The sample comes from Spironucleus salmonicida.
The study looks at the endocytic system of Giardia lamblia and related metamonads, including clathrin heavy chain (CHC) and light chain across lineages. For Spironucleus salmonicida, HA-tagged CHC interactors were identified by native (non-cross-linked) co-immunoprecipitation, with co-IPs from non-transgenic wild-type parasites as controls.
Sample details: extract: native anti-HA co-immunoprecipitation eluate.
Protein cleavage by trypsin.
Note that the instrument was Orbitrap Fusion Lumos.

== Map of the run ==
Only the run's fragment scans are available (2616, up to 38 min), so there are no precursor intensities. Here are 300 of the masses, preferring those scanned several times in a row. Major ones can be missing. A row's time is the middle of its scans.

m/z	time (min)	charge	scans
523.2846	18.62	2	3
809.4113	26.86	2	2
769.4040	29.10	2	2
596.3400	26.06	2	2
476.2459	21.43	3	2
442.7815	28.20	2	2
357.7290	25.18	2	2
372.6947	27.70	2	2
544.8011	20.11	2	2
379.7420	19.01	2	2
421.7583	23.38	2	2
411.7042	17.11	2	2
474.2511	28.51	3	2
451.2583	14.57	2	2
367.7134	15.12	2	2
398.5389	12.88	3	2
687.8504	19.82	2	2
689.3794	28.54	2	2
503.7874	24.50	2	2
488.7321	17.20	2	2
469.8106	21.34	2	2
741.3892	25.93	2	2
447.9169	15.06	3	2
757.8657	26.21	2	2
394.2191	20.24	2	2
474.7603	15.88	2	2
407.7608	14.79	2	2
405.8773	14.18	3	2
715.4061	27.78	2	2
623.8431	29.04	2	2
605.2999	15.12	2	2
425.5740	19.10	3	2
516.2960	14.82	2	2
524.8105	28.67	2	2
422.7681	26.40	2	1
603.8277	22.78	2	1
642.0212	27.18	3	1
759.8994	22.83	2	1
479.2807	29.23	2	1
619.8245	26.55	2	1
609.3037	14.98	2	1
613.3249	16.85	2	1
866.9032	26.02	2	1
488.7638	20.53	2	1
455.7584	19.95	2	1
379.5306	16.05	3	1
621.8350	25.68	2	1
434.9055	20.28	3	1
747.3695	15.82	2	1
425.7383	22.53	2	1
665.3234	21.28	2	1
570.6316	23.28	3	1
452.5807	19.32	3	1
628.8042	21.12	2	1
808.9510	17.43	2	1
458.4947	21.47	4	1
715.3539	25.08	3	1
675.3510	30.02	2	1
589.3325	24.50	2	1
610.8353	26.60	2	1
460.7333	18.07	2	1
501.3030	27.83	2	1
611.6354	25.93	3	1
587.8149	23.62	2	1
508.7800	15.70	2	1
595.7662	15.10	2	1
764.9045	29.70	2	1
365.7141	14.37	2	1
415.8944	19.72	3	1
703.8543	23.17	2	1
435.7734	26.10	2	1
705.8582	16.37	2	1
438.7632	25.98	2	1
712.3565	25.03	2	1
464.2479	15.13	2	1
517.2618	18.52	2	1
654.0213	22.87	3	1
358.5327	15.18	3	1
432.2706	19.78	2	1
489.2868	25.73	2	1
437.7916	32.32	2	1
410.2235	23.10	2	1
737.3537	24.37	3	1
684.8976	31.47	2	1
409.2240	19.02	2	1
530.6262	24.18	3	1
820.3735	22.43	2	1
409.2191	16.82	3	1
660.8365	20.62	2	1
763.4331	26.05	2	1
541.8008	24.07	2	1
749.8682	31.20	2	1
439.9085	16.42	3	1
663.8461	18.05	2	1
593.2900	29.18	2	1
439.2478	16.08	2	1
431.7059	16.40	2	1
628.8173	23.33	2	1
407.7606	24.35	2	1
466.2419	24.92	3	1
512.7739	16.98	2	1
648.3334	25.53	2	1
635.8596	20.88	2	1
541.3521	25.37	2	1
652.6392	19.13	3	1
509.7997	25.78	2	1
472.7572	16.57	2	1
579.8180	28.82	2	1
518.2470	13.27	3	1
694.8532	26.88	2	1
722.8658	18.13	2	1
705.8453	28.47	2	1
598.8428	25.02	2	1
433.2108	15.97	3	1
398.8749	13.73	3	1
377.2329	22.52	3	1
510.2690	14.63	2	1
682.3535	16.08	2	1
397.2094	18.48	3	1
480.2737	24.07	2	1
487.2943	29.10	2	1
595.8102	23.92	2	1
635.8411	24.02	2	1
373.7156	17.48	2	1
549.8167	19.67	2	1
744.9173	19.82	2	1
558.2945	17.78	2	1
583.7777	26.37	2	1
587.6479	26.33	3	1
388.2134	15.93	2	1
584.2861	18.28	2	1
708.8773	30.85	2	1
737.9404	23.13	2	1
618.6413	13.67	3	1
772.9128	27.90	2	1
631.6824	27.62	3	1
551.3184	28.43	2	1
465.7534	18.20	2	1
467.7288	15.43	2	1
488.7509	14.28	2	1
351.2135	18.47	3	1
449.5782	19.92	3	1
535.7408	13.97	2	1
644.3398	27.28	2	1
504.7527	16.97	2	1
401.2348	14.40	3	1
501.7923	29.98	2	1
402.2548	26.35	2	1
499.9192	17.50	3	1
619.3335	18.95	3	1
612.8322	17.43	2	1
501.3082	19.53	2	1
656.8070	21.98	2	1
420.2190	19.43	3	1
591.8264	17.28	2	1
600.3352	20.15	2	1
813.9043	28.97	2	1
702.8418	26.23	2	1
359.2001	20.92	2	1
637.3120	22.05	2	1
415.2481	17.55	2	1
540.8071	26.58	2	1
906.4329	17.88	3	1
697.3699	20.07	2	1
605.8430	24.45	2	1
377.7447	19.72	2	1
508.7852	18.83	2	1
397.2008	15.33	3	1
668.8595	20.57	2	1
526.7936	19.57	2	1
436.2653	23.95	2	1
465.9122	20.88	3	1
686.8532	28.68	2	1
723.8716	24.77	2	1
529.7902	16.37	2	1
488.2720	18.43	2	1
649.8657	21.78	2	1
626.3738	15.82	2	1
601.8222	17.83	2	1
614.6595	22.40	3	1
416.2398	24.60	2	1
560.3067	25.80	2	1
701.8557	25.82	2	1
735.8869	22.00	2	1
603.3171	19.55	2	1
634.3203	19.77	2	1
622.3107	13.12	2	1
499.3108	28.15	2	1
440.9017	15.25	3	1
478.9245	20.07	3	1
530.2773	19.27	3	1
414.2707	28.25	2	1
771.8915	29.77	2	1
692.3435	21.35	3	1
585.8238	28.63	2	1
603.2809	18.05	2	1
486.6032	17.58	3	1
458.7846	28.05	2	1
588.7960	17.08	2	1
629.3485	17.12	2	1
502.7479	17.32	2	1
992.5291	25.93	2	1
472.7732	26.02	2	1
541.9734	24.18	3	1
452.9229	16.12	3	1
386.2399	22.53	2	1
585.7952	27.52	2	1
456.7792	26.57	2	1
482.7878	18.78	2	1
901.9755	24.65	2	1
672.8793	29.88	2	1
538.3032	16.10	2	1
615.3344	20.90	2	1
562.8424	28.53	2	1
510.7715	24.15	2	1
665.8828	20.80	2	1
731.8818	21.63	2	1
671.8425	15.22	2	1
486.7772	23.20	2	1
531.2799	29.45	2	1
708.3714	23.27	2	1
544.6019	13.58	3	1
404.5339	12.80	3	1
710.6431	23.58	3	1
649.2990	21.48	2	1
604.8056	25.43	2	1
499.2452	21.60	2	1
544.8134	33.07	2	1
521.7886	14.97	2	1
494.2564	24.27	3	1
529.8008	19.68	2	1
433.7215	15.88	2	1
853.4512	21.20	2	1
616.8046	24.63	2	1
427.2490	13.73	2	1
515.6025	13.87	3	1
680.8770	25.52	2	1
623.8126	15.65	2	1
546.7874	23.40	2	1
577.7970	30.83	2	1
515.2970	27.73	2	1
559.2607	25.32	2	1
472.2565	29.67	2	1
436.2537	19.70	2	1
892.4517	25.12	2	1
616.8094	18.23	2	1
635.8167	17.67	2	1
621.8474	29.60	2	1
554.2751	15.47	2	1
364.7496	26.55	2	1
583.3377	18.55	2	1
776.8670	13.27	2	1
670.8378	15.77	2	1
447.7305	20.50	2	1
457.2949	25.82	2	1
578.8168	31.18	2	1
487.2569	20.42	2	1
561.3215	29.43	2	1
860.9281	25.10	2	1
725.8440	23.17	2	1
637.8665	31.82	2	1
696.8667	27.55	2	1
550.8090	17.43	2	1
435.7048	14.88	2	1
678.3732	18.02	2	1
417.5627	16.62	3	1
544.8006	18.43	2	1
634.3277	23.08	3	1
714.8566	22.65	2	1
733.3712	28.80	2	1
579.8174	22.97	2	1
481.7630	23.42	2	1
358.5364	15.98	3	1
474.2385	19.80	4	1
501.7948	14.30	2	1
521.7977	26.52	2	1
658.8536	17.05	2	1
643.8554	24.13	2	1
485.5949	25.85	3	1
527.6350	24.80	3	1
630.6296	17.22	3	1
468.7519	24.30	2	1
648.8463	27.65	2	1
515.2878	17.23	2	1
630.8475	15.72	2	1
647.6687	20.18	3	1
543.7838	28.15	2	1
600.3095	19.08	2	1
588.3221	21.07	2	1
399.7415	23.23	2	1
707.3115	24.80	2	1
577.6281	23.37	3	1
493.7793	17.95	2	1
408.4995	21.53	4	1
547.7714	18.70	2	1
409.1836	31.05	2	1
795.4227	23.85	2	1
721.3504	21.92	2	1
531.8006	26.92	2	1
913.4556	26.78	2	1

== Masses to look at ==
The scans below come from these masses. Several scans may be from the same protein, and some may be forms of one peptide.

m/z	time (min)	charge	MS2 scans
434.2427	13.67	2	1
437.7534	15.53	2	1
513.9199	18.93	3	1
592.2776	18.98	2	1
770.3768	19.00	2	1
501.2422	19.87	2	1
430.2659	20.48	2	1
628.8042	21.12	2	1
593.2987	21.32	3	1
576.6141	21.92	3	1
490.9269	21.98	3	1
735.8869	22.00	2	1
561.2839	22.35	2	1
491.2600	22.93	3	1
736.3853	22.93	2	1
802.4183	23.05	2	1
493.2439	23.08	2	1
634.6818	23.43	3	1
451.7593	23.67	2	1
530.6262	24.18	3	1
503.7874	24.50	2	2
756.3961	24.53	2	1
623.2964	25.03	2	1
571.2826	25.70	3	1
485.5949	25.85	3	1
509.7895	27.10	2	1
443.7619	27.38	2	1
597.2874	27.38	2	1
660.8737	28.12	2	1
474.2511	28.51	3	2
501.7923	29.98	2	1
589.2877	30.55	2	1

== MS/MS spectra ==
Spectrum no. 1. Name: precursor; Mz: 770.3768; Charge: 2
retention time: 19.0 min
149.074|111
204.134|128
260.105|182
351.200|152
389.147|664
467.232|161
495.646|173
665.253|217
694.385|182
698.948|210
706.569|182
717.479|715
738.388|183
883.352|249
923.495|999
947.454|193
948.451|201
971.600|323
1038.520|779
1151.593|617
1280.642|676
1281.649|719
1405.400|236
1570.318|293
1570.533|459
Sequence: MQELDGTANKTFGK, probability 99%
Explained peaks: 204.134: y2, 260.105: b2, 351.200: y3, 389.147: b3, 694.385: y6, 923.495: y9, 1038.520: y10, 1151.593: y11, 1280.642: y12, 1281.649: y12+i

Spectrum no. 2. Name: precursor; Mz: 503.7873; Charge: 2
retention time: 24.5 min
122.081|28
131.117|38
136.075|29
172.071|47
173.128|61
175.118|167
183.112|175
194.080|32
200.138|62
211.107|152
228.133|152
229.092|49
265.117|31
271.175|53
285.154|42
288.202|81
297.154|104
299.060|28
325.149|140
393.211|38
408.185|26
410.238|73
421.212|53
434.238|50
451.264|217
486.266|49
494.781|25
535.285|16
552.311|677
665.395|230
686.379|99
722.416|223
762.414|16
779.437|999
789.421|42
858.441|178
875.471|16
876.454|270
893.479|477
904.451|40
Sequence: LNGGLTYLR, probability 99%
Explained peaks: 136.075: Imm-Y, 172.071: int NG, 175.118: y1, 200.138: a2, 211.107: b2-17, 228.133: b2, 229.092: int NGG, 265.117: int TY, 271.175: y2-17, 285.154: b3, 288.202: y2, 325.149: b4-17, 434.238: y3-17, 451.264: y3, 494.781: parent-18(2+), 535.285: y4-17, 552.311: y4, 665.395: y5, 722.416: y6, 762.414: y7-17, 779.437: y7, 875.471: y8-18, 876.454: y8-17, 893.479: y8

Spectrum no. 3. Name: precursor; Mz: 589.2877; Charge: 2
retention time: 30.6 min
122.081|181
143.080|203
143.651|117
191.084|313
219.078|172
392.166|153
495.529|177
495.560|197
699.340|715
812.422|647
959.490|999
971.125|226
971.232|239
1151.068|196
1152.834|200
Sequence: SMFINFGYAK, probability 90%
Explained peaks: 191.084: a2, 219.078: b2, 699.340: y6, 812.422: y7, 959.490: y8

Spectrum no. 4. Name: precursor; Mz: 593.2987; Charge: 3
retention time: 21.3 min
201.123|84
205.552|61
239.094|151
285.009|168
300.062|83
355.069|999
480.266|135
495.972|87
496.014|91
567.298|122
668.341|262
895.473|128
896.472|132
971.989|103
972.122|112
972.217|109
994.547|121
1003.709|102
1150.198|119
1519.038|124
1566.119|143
Sequence: DLNTEPNVNLTSPHAR, probability 90%
Explained peaks: 201.123: a2, 480.266: y4, 567.298: y5, 668.341: y6, 895.473: y8, 896.472: y8+i, 994.547: y9

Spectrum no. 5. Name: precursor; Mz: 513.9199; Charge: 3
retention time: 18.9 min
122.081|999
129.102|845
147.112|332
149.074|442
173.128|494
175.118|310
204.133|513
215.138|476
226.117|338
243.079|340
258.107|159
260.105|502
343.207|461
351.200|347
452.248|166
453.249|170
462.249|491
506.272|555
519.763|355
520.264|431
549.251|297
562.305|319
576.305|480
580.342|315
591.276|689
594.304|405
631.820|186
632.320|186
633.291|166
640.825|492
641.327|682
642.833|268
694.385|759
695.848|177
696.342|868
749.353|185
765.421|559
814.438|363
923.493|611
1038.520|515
The same neutral mass as scan 1, in a different charge state and at about the same time. Shared peaks include that scan's b2, y2, y3, y6, y9 and y10.
Sequence: MQELDGTANKTFGK, probability 99%
Explained peaks: 129.102: y1-18, 147.112: y1, 204.133: y2, 243.079: b2-17, 258.107: int QE, 260.105: b2, 351.200: y3, 452.248: y4, 453.249: y9-18(2+), 462.249: y9(2+), 519.763: y10(2+), 520.264: y10(2+)+i, 576.305: y11(2+), 580.342: y5, 631.820: y12-18(2+), 632.320: y12-18(2+)+i, 640.825: y12(2+), 641.327: y12(2+)+i, 694.385: y6, 695.848: y13-18(2+), 696.342: y13-17(2+), 765.421: y7, 923.493: y9, 1038.520: y10

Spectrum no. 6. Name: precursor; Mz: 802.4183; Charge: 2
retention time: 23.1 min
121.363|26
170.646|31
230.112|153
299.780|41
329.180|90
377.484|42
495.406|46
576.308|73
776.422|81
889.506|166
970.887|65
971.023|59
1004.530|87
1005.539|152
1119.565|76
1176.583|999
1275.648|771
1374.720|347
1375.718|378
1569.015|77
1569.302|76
Sequence: TQVVGDDLTVSQVSR, probability 99%
Explained peaks: 230.112: b2, 329.180: b3, 576.308: y5, 776.422: y7, 889.506: y8, 1004.530: y9, 1119.565: y10, 1176.583: y11, 1275.648: y12, 1374.720: y13, 1375.718: y13+i

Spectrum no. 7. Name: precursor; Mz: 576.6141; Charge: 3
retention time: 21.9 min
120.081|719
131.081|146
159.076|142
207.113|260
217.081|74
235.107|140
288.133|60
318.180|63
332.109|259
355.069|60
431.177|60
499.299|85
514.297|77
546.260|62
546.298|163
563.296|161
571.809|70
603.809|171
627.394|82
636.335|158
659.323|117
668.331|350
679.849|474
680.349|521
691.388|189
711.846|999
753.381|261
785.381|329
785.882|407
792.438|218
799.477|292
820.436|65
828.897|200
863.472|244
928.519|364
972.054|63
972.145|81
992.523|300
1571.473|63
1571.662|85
Sequence: ASFSEDVEATKQLM(ox)R, probability 99%
Explained peaks: 120.081: Imm-F, 131.081: a2, 159.076: b2, 207.113: int SF-28, 217.081: int SE, 235.107: int SF, 288.133: b3-18, 332.109: int SED, 431.177: int SEDV, 499.299: y4-64, 514.297: y9-64(2+), 546.298: y9(2+), 563.296: y4, 571.809: y10-64(2+), 603.809: y10(2+), 627.394: y5-64, 636.335: y11-64(2+), 659.323: y11-18(2+), 668.331: y11(2+), 679.849: y12-64(2+), 680.349: y12-64(2+)+i, 691.388: y5, 711.846: y12(2+), 753.381: y13-64(2+), 785.381: y13(2+), 785.882: y13(2+)+i, 792.438: y6, 799.477: y7-64, 828.897: y14(2+), 863.472: y7, 928.519: y8-64, 992.523: y8

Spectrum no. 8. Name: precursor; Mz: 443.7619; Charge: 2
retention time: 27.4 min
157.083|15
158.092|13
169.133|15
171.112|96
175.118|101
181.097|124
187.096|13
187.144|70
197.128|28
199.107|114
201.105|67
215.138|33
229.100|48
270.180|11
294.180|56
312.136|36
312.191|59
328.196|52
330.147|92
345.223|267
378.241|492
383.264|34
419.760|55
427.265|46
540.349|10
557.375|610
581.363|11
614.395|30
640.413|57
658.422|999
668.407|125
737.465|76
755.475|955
Sequence: MPTLVGLR, probability 99%
Explained peaks: 158.092: y1-17, 171.112: int GL, 175.118: y1, 181.097: int PT-18, 187.144: int TL-28, 197.128: int TL-18, 199.107: int PT, 201.105: a2, 215.138: int TL, 229.100: b2, 270.180: int LVG, 294.180: int PTL-18, 312.136: b3-18, 312.191: int PTL, 328.196: y3-17, 330.147: b3, 345.223: y3, 378.241: y7(2+), 383.264: int LVGL, 427.265: y4-17, 540.349: y5-17, 557.375: y5, 581.363: int PTLVGL, 640.413: y6-18, 658.422: y6, 737.465: y7-18, 755.475: y7

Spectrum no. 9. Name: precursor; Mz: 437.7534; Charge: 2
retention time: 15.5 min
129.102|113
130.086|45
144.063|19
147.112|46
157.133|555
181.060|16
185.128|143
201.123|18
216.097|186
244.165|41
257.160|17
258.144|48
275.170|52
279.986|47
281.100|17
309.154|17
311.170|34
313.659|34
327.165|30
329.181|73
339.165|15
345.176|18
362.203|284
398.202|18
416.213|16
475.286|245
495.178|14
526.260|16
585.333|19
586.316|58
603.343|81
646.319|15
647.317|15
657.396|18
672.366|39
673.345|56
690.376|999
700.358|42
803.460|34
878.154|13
Sequence: ALSQISQK, probability 99%
Explained peaks: 129.102: y1-18, 130.086: y1-17, 147.112: y1, 157.133: a2, 185.128: b2, 201.123: int LS, 216.097: int SQ, 244.165: a3, 257.160: y2-18, 258.144: y2-17, 275.170: y2, 311.170: int LSQ-18, 329.181: int LSQ, 345.176: y3-17, 362.203: y3, 416.213: int SQIS, 475.286: y4, 585.333: y5-18, 586.316: y5-17, 603.343: y5, 672.366: y6-18, 673.345: y6-17, 690.376: y6, 803.460: y7

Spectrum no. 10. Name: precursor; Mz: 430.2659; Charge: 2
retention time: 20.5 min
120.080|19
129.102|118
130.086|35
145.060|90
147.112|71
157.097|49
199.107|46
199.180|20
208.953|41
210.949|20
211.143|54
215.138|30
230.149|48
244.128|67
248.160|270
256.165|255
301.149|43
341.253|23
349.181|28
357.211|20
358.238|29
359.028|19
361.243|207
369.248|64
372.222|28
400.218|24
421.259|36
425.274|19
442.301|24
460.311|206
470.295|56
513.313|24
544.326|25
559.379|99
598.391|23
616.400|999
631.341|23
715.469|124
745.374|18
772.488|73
Sequence: SGVGVVITK, probability 99%
Explained peaks: 129.102: y1-18, 130.086: y1-17, 145.060: b2, 147.112: y1, 157.097: int GV, 215.138: int IT, 230.149: y2-18, 244.128: b3, 248.160: y2, 256.165: int VGV, 301.149: b4, 358.238: y7(2+), 361.243: y3, 369.248: int GVVI, 372.222: a5, 400.218: b5, 421.259: parent-18(2+), 442.301: y4-18, 460.311: y4, 559.379: y5, 598.391: y6-18, 616.400: y6, 715.469: y7, 772.488: y8

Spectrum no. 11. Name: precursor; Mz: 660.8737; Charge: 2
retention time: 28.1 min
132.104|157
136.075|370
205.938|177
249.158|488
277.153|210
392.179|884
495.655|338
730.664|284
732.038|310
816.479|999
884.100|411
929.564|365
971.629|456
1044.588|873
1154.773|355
Sequence: LYDIAEDLIKK, probability 90%
Explained peaks: 136.075: Imm-Y, 249.158: a2, 277.153: b2, 392.179: b3, 816.479: y7, 929.564: y8, 1044.588: y9

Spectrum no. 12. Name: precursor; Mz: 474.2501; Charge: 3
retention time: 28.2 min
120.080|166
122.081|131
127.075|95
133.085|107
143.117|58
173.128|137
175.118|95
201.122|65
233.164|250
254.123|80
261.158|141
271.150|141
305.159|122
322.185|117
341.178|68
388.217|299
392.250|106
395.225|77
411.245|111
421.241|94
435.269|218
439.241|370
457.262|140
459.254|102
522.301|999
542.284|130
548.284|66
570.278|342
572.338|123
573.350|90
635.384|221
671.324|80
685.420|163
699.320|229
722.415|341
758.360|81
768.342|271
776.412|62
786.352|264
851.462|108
Sequence: NRPAMESLSLFR, probability 99%
Explained peaks: 120.080: Imm-F, 127.075: b2-18(2+), 173.128: int SL-28, 175.118: y1, 201.122: int SL, 254.123: b2-17, 271.150: b2, 305.159: y2-17, 322.185: y2, 411.245: a4, 435.269: y3, 439.241: b4, 522.301: y4, 542.284: a5, 570.278: b5, 635.384: y5, 671.324: a6, 699.320: b6, 722.415: y6, 758.360: a7, 768.342: b7-18, 786.352: b7, 851.462: y7
Probable co-eluting peptide: FLIIAPGSK, 2+, precursor 473.29. Ions: 261.158: b2, 388.217: y4, 459.254: y5, 572.338: y6, 685.420: y7

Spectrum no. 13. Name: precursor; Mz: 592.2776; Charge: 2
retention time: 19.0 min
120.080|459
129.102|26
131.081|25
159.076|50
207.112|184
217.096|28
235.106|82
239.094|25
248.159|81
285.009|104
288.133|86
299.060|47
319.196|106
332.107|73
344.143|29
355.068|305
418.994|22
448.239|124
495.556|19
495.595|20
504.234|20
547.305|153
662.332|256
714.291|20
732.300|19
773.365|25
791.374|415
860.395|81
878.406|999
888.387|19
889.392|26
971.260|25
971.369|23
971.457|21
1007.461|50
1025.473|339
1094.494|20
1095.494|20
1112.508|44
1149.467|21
Relative to scan 7, this peptide measures about 544.28 Da lighter. Shared peaks include that scan's b2. Moved by the same mass: that scan's y6 to 248.159 (y2 here), y7 to 319.196 (y3 here), y8 to 448.239 (y4 here).
Sequence: ASFSEDVEATK, probability 99%
Explained peaks: 120.080: Imm-F, 129.102: y1-18, 131.081: a2, 159.076: b2, 207.112: int SF-28, 217.096: int SF-18, 235.106: int SF, 248.159: y2, 288.133: b3-18, 319.196: y3, 332.107: int SED, 344.143: int EDV, 448.239: y4, 504.234: y9-18(2+), 547.305: y5, 662.332: y6, 773.365: y7-18, 791.374: y7, 860.395: y8-18, 878.406: y8, 1007.461: y9-18, 1025.473: y9, 1094.494: y10-18, 1095.494: y10-18+i, 1112.508: y10

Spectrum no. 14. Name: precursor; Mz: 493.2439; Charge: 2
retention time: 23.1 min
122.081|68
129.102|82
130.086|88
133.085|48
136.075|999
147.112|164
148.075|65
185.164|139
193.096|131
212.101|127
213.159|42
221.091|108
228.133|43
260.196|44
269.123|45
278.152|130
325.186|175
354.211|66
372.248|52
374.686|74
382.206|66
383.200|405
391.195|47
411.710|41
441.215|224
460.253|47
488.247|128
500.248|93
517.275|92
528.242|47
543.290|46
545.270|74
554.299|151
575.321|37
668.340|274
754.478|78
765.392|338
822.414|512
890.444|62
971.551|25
Sequence: YGPNLYMK, probability 99%
Explained peaks: 129.102: y1-18, 130.086: y1-17, 136.075: Imm-Y, 147.112: y1, 193.096: a2, 212.101: int PN, 221.091: b2, 228.133: int NL, 269.123: int GPN, 278.152: y2, 325.186: int PNL, 374.686: y6-17(2+), 382.206: int GPNL, 383.200: y6(2+), 391.195: int NLY, 411.710: y7(2+), 441.215: y3, 488.247: int PNLY, 517.275: a5, 528.242: b5-17, 545.270: b5, 554.299: y4, 668.340: y5, 765.392: y6, 822.414: y7

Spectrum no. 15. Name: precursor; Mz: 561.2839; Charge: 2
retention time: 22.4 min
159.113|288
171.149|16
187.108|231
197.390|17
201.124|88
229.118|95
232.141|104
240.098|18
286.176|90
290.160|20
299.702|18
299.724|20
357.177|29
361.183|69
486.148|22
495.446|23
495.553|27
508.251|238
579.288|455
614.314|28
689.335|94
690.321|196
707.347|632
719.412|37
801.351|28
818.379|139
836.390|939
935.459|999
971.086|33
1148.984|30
Sequence: SVVEQAFEGR, probability 99%
Explained peaks: 159.113: a2, 187.108: b2, 201.124: int VE-28, 229.118: int VE, 232.141: y2, 286.176: b3, 357.177: int VEQ, 361.183: y3, 508.251: y4, 579.288: y5, 614.314: b6, 689.335: y6-18, 690.321: y6-17, 707.347: y6, 818.379: y7-18, 836.390: y7, 935.459: y8

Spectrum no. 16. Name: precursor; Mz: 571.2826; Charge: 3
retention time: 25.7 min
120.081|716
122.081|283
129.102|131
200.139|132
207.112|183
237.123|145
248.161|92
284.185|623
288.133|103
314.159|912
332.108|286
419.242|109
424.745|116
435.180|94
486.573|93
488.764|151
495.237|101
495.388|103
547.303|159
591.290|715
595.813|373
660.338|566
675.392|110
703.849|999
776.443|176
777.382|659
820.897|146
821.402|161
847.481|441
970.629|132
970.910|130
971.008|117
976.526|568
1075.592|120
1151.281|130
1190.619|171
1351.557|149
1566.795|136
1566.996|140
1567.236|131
Against scan 7, this peptide measures about 15.99 Da lighter. Shifted by that mass: that scan's y4 to 547.303, y5 to 675.392, y6 to 776.443, y7 to 847.481, y8 to 976.526.
Sequence: ASFSEDVEATKQLMR, probability 99%
Explained peaks: 120.081: Imm-F, 288.133: b3-18, 332.108: int SED, 419.242: y3, 488.764: y8(2+), 547.303: y4, 595.813: y10(2+), 660.338: y11(2+), 675.392: y5, 703.849: b13(2+), 776.443: y6, 777.382: y13(2+), 820.897: y14(2+), 821.402: y14(2+)+i, 847.481: y7, 976.526: y8, 1075.592: y9, 1190.619: y10

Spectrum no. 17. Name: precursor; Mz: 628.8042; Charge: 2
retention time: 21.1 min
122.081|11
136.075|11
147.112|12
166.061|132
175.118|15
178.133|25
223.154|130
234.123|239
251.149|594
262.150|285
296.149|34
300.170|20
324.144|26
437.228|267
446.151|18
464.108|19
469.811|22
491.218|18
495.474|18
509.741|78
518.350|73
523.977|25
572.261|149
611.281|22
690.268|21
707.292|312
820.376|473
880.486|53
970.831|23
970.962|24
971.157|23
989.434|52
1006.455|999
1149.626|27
Sequence: LHWISENDSR, probability 99%
Explained peaks: 175.118: y1, 223.154: a2, 251.149: b2, 262.150: y2, 296.149: int HW-28, 300.170: int WI, 324.144: int HW, 437.228: b3, 446.151: int SEND, 491.218: y4, 572.261: y9(2+), 690.268: y6-17, 707.292: y6, 820.376: y7, 989.434: y8-17, 1006.455: y8

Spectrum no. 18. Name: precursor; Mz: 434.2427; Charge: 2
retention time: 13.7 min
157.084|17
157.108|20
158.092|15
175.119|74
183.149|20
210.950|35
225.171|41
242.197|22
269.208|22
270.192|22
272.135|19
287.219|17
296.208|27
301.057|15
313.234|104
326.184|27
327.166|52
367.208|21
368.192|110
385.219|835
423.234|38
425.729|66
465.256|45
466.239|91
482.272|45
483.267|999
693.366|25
Sequence: RIDPPNR, probability 95%
Explained peaks: 157.108: y1-18, 158.092: y1-17, 175.119: y1, 242.197: a2, 270.192: b2, 272.135: y2-17, 367.208: b3-18, 368.192: b3-17, 385.219: b3, 425.729: parent-17(2+), 465.256: y4-18, 466.239: y4-17, 482.272: b4, 483.267: y4, 693.366: b6

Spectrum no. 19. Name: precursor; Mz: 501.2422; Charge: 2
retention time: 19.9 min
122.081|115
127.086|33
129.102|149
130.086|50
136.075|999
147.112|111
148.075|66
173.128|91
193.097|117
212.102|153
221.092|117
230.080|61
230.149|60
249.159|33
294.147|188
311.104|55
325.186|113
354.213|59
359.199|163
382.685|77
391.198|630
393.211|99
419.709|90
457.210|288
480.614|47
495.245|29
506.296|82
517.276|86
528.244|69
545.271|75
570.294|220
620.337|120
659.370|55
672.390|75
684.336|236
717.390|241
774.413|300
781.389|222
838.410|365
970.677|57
Relative to scan 14, this peptide measures about 16.00 Da heavier. Shared peaks include that scan's b2, b5 and y1. Shifted by that mass: that scan's y2 to 294.147, y3 to 457.210, y4 to 570.294, y5 to 684.336, y6 to 781.389.
Sequence: YGPNLYM(ox)K, probability 99%
Explained peaks: 129.102: y1-18, 130.086: y1-17, 136.075: Imm-Y, 147.112: y1, 193.097: a2, 212.102: int PN, 221.092: b2, 230.149: y2-64, 294.147: y2, 311.104: int YM(ox), 325.186: int PNL, 359.199: y6-64(2+), 382.685: y6-17(2+), 391.198: y6(2+), 393.211: y3-64, 419.709: y7(2+), 457.210: y3, 506.296: y4-64, 517.276: a5, 528.244: b5-17, 545.271: b5, 570.294: y4, 620.337: y5-64, 684.336: y5, 717.390: y6-64, 774.413: y7-64, 781.389: y6, 838.410: y7

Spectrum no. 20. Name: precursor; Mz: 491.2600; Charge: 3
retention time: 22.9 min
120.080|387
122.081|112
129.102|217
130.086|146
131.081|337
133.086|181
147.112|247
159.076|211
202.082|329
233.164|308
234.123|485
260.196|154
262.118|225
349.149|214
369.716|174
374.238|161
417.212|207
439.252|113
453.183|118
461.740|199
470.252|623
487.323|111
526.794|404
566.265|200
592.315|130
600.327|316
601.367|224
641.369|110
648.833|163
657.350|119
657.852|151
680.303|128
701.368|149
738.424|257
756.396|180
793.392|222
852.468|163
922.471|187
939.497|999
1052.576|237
Sequence: ASNFISNHNLNLK, probability 99%
Explained peaks: 120.080: Imm-F, 129.102: y1-18, 130.086: y1-17, 131.081: a2, 147.112: y1, 159.076: b2, 202.082: int SN, 234.123: int NF-28, 260.196: y2, 262.118: int NF, 349.149: int SNF, 369.716: y6(2+), 374.238: y3, 453.183: int SNHN, 461.740: y8-17(2+), 470.252: y8(2+), 487.323: y4, 526.794: y9(2+), 600.327: y10(2+), 601.367: y5, 648.833: y11-17(2+), 657.350: y11(2+), 657.852: y11(2+)+i, 738.424: y6, 852.468: y7, 922.471: y8-17, 939.497: y8, 1052.576: y9

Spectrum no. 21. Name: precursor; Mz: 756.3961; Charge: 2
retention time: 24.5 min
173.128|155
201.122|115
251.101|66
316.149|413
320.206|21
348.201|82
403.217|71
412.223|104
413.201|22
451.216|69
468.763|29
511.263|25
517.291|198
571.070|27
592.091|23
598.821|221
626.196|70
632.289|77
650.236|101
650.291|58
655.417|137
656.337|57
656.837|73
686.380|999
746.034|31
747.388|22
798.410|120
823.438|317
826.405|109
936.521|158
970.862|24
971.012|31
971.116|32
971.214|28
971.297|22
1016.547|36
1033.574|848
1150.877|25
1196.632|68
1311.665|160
Sequence: SIDYPLHPALTER, probability 99%
Explained peaks: 173.128: a2, 201.122: b2, 316.149: b3, 348.201: int PLH, 403.217: y7-18(2+), 412.223: y7(2+), 468.763: y8(2+), 511.263: int YPLH, 517.291: y9(2+), 598.821: y10(2+), 656.337: y11(2+), 656.837: y11(2+)+i, 686.380: y6, 747.388: parent-18(2+), 798.410: a7, 823.438: y7, 826.405: b7, 936.521: y8, 1016.547: y9-17, 1033.574: y9, 1196.632: y10, 1311.665: y11

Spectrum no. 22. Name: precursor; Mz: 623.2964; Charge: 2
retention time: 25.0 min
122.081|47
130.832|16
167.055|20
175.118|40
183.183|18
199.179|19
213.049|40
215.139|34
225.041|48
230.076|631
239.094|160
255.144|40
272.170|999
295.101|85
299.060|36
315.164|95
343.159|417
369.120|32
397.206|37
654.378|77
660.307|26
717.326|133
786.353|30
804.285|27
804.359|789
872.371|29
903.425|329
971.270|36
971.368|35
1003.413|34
Sequence: DNLVSGWSDPR, probability 99%
Explained peaks: 175.118: y1, 213.049: b2-17, 230.076: b2, 255.144: y2-17, 272.170: y2, 315.164: a3, 343.159: b3, 660.307: y5, 717.326: y6, 786.353: y7-18, 804.359: y7, 903.425: y8

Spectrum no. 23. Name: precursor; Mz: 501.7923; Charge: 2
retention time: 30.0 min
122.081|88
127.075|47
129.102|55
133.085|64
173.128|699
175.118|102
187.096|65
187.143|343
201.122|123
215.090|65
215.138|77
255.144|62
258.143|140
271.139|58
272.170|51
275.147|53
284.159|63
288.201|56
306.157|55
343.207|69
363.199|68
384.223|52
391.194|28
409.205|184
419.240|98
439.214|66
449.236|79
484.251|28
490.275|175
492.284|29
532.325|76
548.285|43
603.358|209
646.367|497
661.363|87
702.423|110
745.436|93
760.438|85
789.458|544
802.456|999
Sequence: SLGVNLLMR, probability 99%
Explained peaks: 173.128: a2, 175.118: y1, 201.122: b2, 258.143: b3, 271.139: int GVN, 306.157: y2, 384.223: int LGVN, 419.240: y3, 532.325: y4, 646.367: y5, 745.436: y6, 802.456: y7
Probable co-eluting peptide: TLSVLFAPR, 2+, precursor 502.30. Ions: 215.138: b2, 272.170: y2, 343.207: y3, 490.275: y4, 603.358: y5, 702.423: y6, 789.458: y7

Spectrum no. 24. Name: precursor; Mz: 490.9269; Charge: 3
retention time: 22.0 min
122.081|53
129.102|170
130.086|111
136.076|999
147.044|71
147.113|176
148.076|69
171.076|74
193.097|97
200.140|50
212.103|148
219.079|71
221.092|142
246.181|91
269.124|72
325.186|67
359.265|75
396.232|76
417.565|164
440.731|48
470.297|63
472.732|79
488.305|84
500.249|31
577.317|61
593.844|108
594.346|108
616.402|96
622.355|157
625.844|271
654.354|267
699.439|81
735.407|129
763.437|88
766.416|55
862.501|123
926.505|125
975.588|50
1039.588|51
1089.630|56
Compared with scan 19, the neutral mass is about 469.29 Da heavier. Recurring here: that scan's b2 and y1. Moved by the same mass, divided by the ion's charge: that scan's y2 to 763.437 (y6 here), y3 to 926.505 (y7 here), y4 to 1039.588 (y8 here), y6(2+) to 625.844 (y10(2+) here), y7(2+) to 654.354 (y11(2+) here).
Sequence: YGPNLYM(ox)KEIVK, probability 99%
Explained peaks: 129.102: y1-18, 130.086: y1-17, 136.076: Imm-Y, 147.113: y1, 193.097: a2, 212.103: int PN, 221.092: b2, 246.181: y2, 269.124: int GPN, 325.186: int PNL, 359.265: y3, 417.565: y10(3+), 470.297: y4-18, 488.305: y4, 577.317: y9(2+), 593.844: y10-64(2+), 594.346: y10-64(2+)+i, 616.402: y5, 622.355: y11-64(2+), 625.844: y10(2+), 654.354: y11(2+), 699.439: y6-64, 763.437: y6, 862.501: y7-64, 926.505: y7, 975.588: y8-64, 1039.588: y8, 1089.630: y9-64

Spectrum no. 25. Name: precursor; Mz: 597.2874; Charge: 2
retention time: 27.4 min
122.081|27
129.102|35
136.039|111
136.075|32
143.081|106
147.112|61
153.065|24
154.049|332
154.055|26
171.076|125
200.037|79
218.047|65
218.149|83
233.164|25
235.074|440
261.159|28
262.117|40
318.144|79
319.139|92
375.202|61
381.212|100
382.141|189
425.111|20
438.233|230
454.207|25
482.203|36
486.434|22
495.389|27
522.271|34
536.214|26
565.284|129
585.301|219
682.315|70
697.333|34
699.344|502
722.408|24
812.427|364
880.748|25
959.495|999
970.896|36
Against scan 3, the neutral mass is about 16.00 Da heavier. Recurring here: scan 3's y6, y7 and y8. Moved by the same mass: that scan's b2 to 235.074.
Sequence: SM(ox)FINFGYAK, probability 99%
Explained peaks: 129.102: y1-18, 136.075: Imm-Y, 147.112: y1, 171.076: b2-64, 218.149: y2, 233.164: int FI-28, 235.074: b2, 261.159: int FI, 262.117: int NF, 318.144: b3-64, 319.139: int NFG, 375.202: int FIN, 381.212: y3, 382.141: b3, 438.233: y4, 482.203: int NFGY, 522.271: int FINF, 565.284: parent-64(2+), 585.301: y5, 682.315: y6-17, 699.344: y6, 812.427: y7, 959.495: y8

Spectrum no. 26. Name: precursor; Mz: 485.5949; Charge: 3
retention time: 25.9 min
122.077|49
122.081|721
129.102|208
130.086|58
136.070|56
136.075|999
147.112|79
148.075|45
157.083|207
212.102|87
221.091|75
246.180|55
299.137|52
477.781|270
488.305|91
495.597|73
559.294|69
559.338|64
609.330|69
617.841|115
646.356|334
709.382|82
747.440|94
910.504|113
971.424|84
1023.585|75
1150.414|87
Against scan 24, this peptide measures about 16.00 Da lighter. Shared peaks include that scan's b2, y1, y2 and y4. Moved by the same mass, divided by the ion's charge: scan 24's y6 to 747.440, y7 to 910.504, y8 to 1023.585, y10(2+) to 617.841, y11(2+) to 646.356.
Sequence: YGPNLYMKEIVK, probability 99%
Explained peaks: 129.102: y1-18, 130.086: y1-17, 136.075: Imm-Y, 147.112: y1, 212.102: int PN, 221.091: b2, 246.180: y2, 488.305: y4, 609.330: y10-17(2+), 617.841: y10(2+), 646.356: y11(2+), 747.440: y6, 910.504: y7, 1023.585: y8

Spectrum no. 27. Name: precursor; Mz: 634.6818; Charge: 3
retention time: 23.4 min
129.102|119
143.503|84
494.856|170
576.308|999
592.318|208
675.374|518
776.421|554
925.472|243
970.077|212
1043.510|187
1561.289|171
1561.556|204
Sequence: GLKTQVVGDDLTVSQVSR, probability 60%
Explained peaks: 576.308: y5, 675.374: y6, 776.421: y7

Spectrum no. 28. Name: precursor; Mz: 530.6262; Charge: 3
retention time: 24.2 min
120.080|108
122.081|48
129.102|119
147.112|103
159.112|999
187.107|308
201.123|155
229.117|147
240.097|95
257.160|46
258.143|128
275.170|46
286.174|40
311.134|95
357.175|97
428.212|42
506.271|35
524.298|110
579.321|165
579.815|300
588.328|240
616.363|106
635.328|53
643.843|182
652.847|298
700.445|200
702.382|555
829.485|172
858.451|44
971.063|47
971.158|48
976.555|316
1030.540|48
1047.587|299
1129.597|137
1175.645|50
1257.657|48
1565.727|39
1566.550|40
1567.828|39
Relative to scan 15, the neutral mass is about 468.30 Da heavier. The peaks in common include scan 15's b2 and b3. Shifted by that mass: scan 15's y2 to 700.445 (y6 here), y3 to 829.485 (y7 here), y4 to 976.555 (y8 here), y5 to 1047.587 (y9 here), y6 to 1175.645 (y10 here).
Sequence: SVVEQAFEGRIVQK, probability 99%
Explained peaks: 120.080: Imm-F, 129.102: y1-18, 147.112: y1, 159.112: a2, 187.107: b2, 201.123: int VE-28, 229.117: int VE, 257.160: y2-18, 258.143: y2-17, 275.170: y2, 286.174: b3, 357.175: int VEQ, 428.212: int VEQA, 524.298: y9(2+), 579.321: y10-18(2+), 579.815: y10-17(2+), 588.328: y10(2+), 643.843: y11-18(2+), 652.847: y11(2+), 700.445: y6, 702.382: y12(2+), 829.485: y7, 976.555: y8, 1047.587: y9, 1175.645: y10

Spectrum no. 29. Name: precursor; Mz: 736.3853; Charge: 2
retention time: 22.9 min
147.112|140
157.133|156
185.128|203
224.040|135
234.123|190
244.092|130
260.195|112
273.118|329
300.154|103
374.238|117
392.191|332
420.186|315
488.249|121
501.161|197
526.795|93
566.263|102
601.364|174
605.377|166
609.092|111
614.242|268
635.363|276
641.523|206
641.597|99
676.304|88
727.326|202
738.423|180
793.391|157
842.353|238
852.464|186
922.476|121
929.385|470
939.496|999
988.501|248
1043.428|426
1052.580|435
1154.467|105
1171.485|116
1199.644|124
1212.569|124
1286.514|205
Same neutral mass as scan 20, at another charge and at about the same time. Recurring here: that scan's y2, y3, y5, y6, y7, y8, y9 and y9(2+).
Sequence: ASNFISNHNLNLK, probability 99%
Explained peaks: 147.112: y1, 260.195: y2, 273.118: b3, 374.238: y3, 392.191: a4, 420.186: b4, 526.795: y9(2+), 601.364: y5, 738.423: y6, 852.464: y7, 922.476: y8-17, 939.496: y8, 1052.580: y9, 1199.644: y10, 1212.569: b11

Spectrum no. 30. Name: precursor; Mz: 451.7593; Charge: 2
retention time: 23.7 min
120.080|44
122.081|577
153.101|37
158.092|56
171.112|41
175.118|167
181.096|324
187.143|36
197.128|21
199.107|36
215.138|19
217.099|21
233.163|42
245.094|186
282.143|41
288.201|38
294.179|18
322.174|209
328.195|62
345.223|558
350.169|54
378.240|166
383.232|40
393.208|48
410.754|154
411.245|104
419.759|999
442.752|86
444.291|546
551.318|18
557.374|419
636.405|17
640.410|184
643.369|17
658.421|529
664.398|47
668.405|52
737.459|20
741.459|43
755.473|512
Compared with scan 8, the neutral mass is about 15.99 Da heavier. The peaks in common include that scan's y1, y3, y5, y6, y7 and y7(2+). Moved by the same mass: that scan's b2 to 245.094.
Sequence: M(ox)PTLVGLR, probability 99%
Explained peaks: 158.092: y1-17, 171.112: int GL, 175.118: y1, 181.096: b2-64, 187.143: int TL-28, 197.128: int TL-18, 199.107: int PT, 215.138: int TL, 217.099: a2, 245.094: b2, 282.143: b3-64, 288.201: y2, 328.195: y3-17, 345.223: y3, 378.240: y7(2+), 419.759: parent-64(2+), 442.752: parent-18(2+), 444.291: y4, 551.318: b6-64, 557.374: y5, 640.410: y6-18, 658.421: y6, 664.398: b7-64, 737.459: y7-18, 755.473: y7

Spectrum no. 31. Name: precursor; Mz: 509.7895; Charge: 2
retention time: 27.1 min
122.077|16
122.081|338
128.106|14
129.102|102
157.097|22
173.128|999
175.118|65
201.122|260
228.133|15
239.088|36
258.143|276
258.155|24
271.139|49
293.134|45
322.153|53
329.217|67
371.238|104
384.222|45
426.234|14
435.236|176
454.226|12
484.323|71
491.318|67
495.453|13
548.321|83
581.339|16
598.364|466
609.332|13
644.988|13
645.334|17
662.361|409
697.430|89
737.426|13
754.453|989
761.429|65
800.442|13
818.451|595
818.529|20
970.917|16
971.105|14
Against scan 23, the neutral mass is about 15.99 Da heavier. Recurring here: scan 23's b2, b3 and y1. Shifted by that mass: scan 23's y2 to 322.153, y3 to 435.236, y4 to 548.321, y5 to 662.361, y6 to 761.429.
Sequence: SLGVNLLM(ox)R, probability 99%
Explained peaks: 129.102: int GV-28, 157.097: int GV, 173.128: a2, 175.118: y1, 201.122: b2, 228.133: int NL, 258.143: b3, 258.155: y2-64, 271.139: int GVN, 322.153: y2, 371.238: y3-64, 384.222: int LGVN, 435.236: y3, 454.226: b5-17, 484.323: y4-64, 548.321: y4, 598.364: y5-64, 645.334: y5-17, 662.361: y5, 697.430: y6-64, 754.453: y7-64, 761.429: y6, 818.451: y7

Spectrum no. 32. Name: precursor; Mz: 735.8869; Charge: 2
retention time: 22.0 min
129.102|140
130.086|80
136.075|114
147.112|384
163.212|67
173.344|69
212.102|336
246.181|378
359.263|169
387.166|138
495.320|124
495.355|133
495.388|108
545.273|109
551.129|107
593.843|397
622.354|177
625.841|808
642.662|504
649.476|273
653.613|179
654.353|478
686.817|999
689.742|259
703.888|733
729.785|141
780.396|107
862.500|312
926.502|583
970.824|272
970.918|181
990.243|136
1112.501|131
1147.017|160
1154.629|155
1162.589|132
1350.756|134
The same neutral mass as scan 24, in a different charge state and at about the same time. Shared peaks include scan 24's y1, y2, y3, y7, y10(2+) and y11(2+).
Sequence: YGPNLYM(ox)KEIVK, probability 99%
Explained peaks: 129.102: y1-18, 130.086: y1-17, 136.075: Imm-Y, 147.112: y1, 246.181: y2, 359.263: y3, 545.273: b5, 593.843: y10-64(2+), 622.354: y11-64(2+), 625.841: y10(2+), 654.353: y11(2+), 703.888: parent-64(2+), 862.500: y7-64, 926.502: y7, 1112.501: b9

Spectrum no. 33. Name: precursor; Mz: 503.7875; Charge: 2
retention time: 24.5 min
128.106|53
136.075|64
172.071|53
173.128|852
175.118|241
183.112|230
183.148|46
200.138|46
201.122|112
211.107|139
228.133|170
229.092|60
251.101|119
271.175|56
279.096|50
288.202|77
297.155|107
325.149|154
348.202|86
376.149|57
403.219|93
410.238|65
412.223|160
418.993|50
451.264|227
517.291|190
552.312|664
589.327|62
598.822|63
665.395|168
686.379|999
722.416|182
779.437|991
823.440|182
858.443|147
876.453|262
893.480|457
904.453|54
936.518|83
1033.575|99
Same precursor as scan 2 and at about the same time. Recurring here: that scan's y1, y2, y3, y4, y5, y6, y7 and y8.
Sequence: LNGGLTYLR, probability 99%
Explained peaks: 136.075: Imm-Y, 172.071: int NG, 175.118: y1, 200.138: a2, 211.107: b2-17, 228.133: b2, 229.092: int NGG, 271.175: y2-17, 288.202: y2, 325.149: b4-17, 451.264: y3, 552.312: y4, 665.395: y5, 722.416: y6, 779.437: y7, 876.453: y8-17, 893.480: y8

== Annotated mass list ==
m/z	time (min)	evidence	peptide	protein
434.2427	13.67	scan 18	RIDPPNR	glutamine--tRNA ligase (V6LCI5)
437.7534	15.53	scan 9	ALSQISQK	glutamine--tRNA ligase (V6LCI5)
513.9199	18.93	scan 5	MQELDGTANKTFGK	phosphopyruvate hydratase (V6LEX0)
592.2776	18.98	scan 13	ASFSEDVEATK	glutamine--tRNA ligase (V6LCI5)
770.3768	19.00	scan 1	MQELDGTANKTFGK	phosphopyruvate hydratase (V6LEX0)
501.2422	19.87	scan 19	YGPNLYM(ox)K	glutamine--tRNA ligase (V6LCI5)
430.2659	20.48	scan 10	SGVGVVITK	glutamine--tRNA ligase (V6LCI5)
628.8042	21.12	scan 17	LHWISENDSR	glutamine--tRNA ligase (V6LCI5)
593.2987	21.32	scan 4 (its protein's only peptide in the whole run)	DLNTEPNVNLTSPHAR	Uncharacterized protein (V6LVR9) (rests on one peptide)
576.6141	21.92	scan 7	ASFSEDVEATKQLM(ox)R	glutamine--tRNA ligase (V6LCI5)
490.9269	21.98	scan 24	YGPNLYM(ox)KEIVK	glutamine--tRNA ligase (V6LCI5)
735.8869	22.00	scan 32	YGPNLYM(ox)KEIVK	glutamine--tRNA ligase (V6LCI5)
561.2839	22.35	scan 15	SVVEQAFEGR	glutamine--tRNA ligase (V6LCI5)
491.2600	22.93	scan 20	ASNFISNHNLNLK	glutamine--tRNA ligase (V6LCI5)
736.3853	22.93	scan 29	ASNFISNHNLNLK	glutamine--tRNA ligase (V6LCI5)
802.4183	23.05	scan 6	TQVVGDDLTVSQVSR	phosphopyruvate hydratase (V6LEX0)
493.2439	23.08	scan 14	YGPNLYMK	glutamine--tRNA ligase (V6LCI5)
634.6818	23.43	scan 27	GLKTQVVGDDLTVSQVSR (uncertain)	phosphopyruvate hydratase (V6LEX0), if the peptide is right
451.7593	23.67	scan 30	M(ox)PTLVGLR	glutamine--tRNA ligase (V6LCI5)
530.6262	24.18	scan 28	SVVEQAFEGRIVQK	glutamine--tRNA ligase (V6LCI5)
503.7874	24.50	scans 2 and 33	LNGGLTYLR	glutamine--tRNA ligase (V6LCI5)
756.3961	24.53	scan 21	SIDYPLHPALTER	glutamine--tRNA ligase (V6LCI5)
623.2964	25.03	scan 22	DNLVSGWSDPR	glutamine--tRNA ligase (V6LCI5)
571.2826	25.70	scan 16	ASFSEDVEATKQLMR	glutamine--tRNA ligase (V6LCI5)
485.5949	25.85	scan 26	YGPNLYMKEIVK	glutamine--tRNA ligase (V6LCI5)
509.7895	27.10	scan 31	SLGVNLLM(ox)R	glutamine--tRNA ligase (V6LCI5)
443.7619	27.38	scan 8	MPTLVGLR	glutamine--tRNA ligase (V6LCI5)
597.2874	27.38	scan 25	SM(ox)FINFGYAK	glutamine--tRNA ligase (V6LCI5)
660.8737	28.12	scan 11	LYDIAEDLIKK	glutamine--tRNA ligase (V6LCI5)
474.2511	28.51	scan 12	NRPAMESLSLFR	glutamine--tRNA ligase (V6LCI5)
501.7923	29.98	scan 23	SLGVNLLMR	glutamine--tRNA ligase (V6LCI5)
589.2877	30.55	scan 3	SMFINFGYAK	glutamine--tRNA ligase (V6LCI5)

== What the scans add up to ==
- Scans 1, 5 and 6: 2 peptides of phosphopyruvate hydratase (SS50377_18523, V6LEX0). These scans cover residues 93-106 and 321-335 of its 435 residues. Scan 27 may belong here too.
- Scans 2, 3, 7, 8, 9, 10, 11, 12, 13, 14, 15, 16, 17, 18, 19, 20, 21, 22, 23, 24, 25, 26, 28, 29, 30, 31, 32 and 33: 19 peptides of glutamine--tRNA ligase (SS50377_18464, V6LCI5). These scans cover residues 44-56, 80-88, 108-115, 126-139, 194-202, 218-236, 277-287, 307-325, 445-463, 526-538, 578-589, 599-613 and 625-634 of its 722 residues.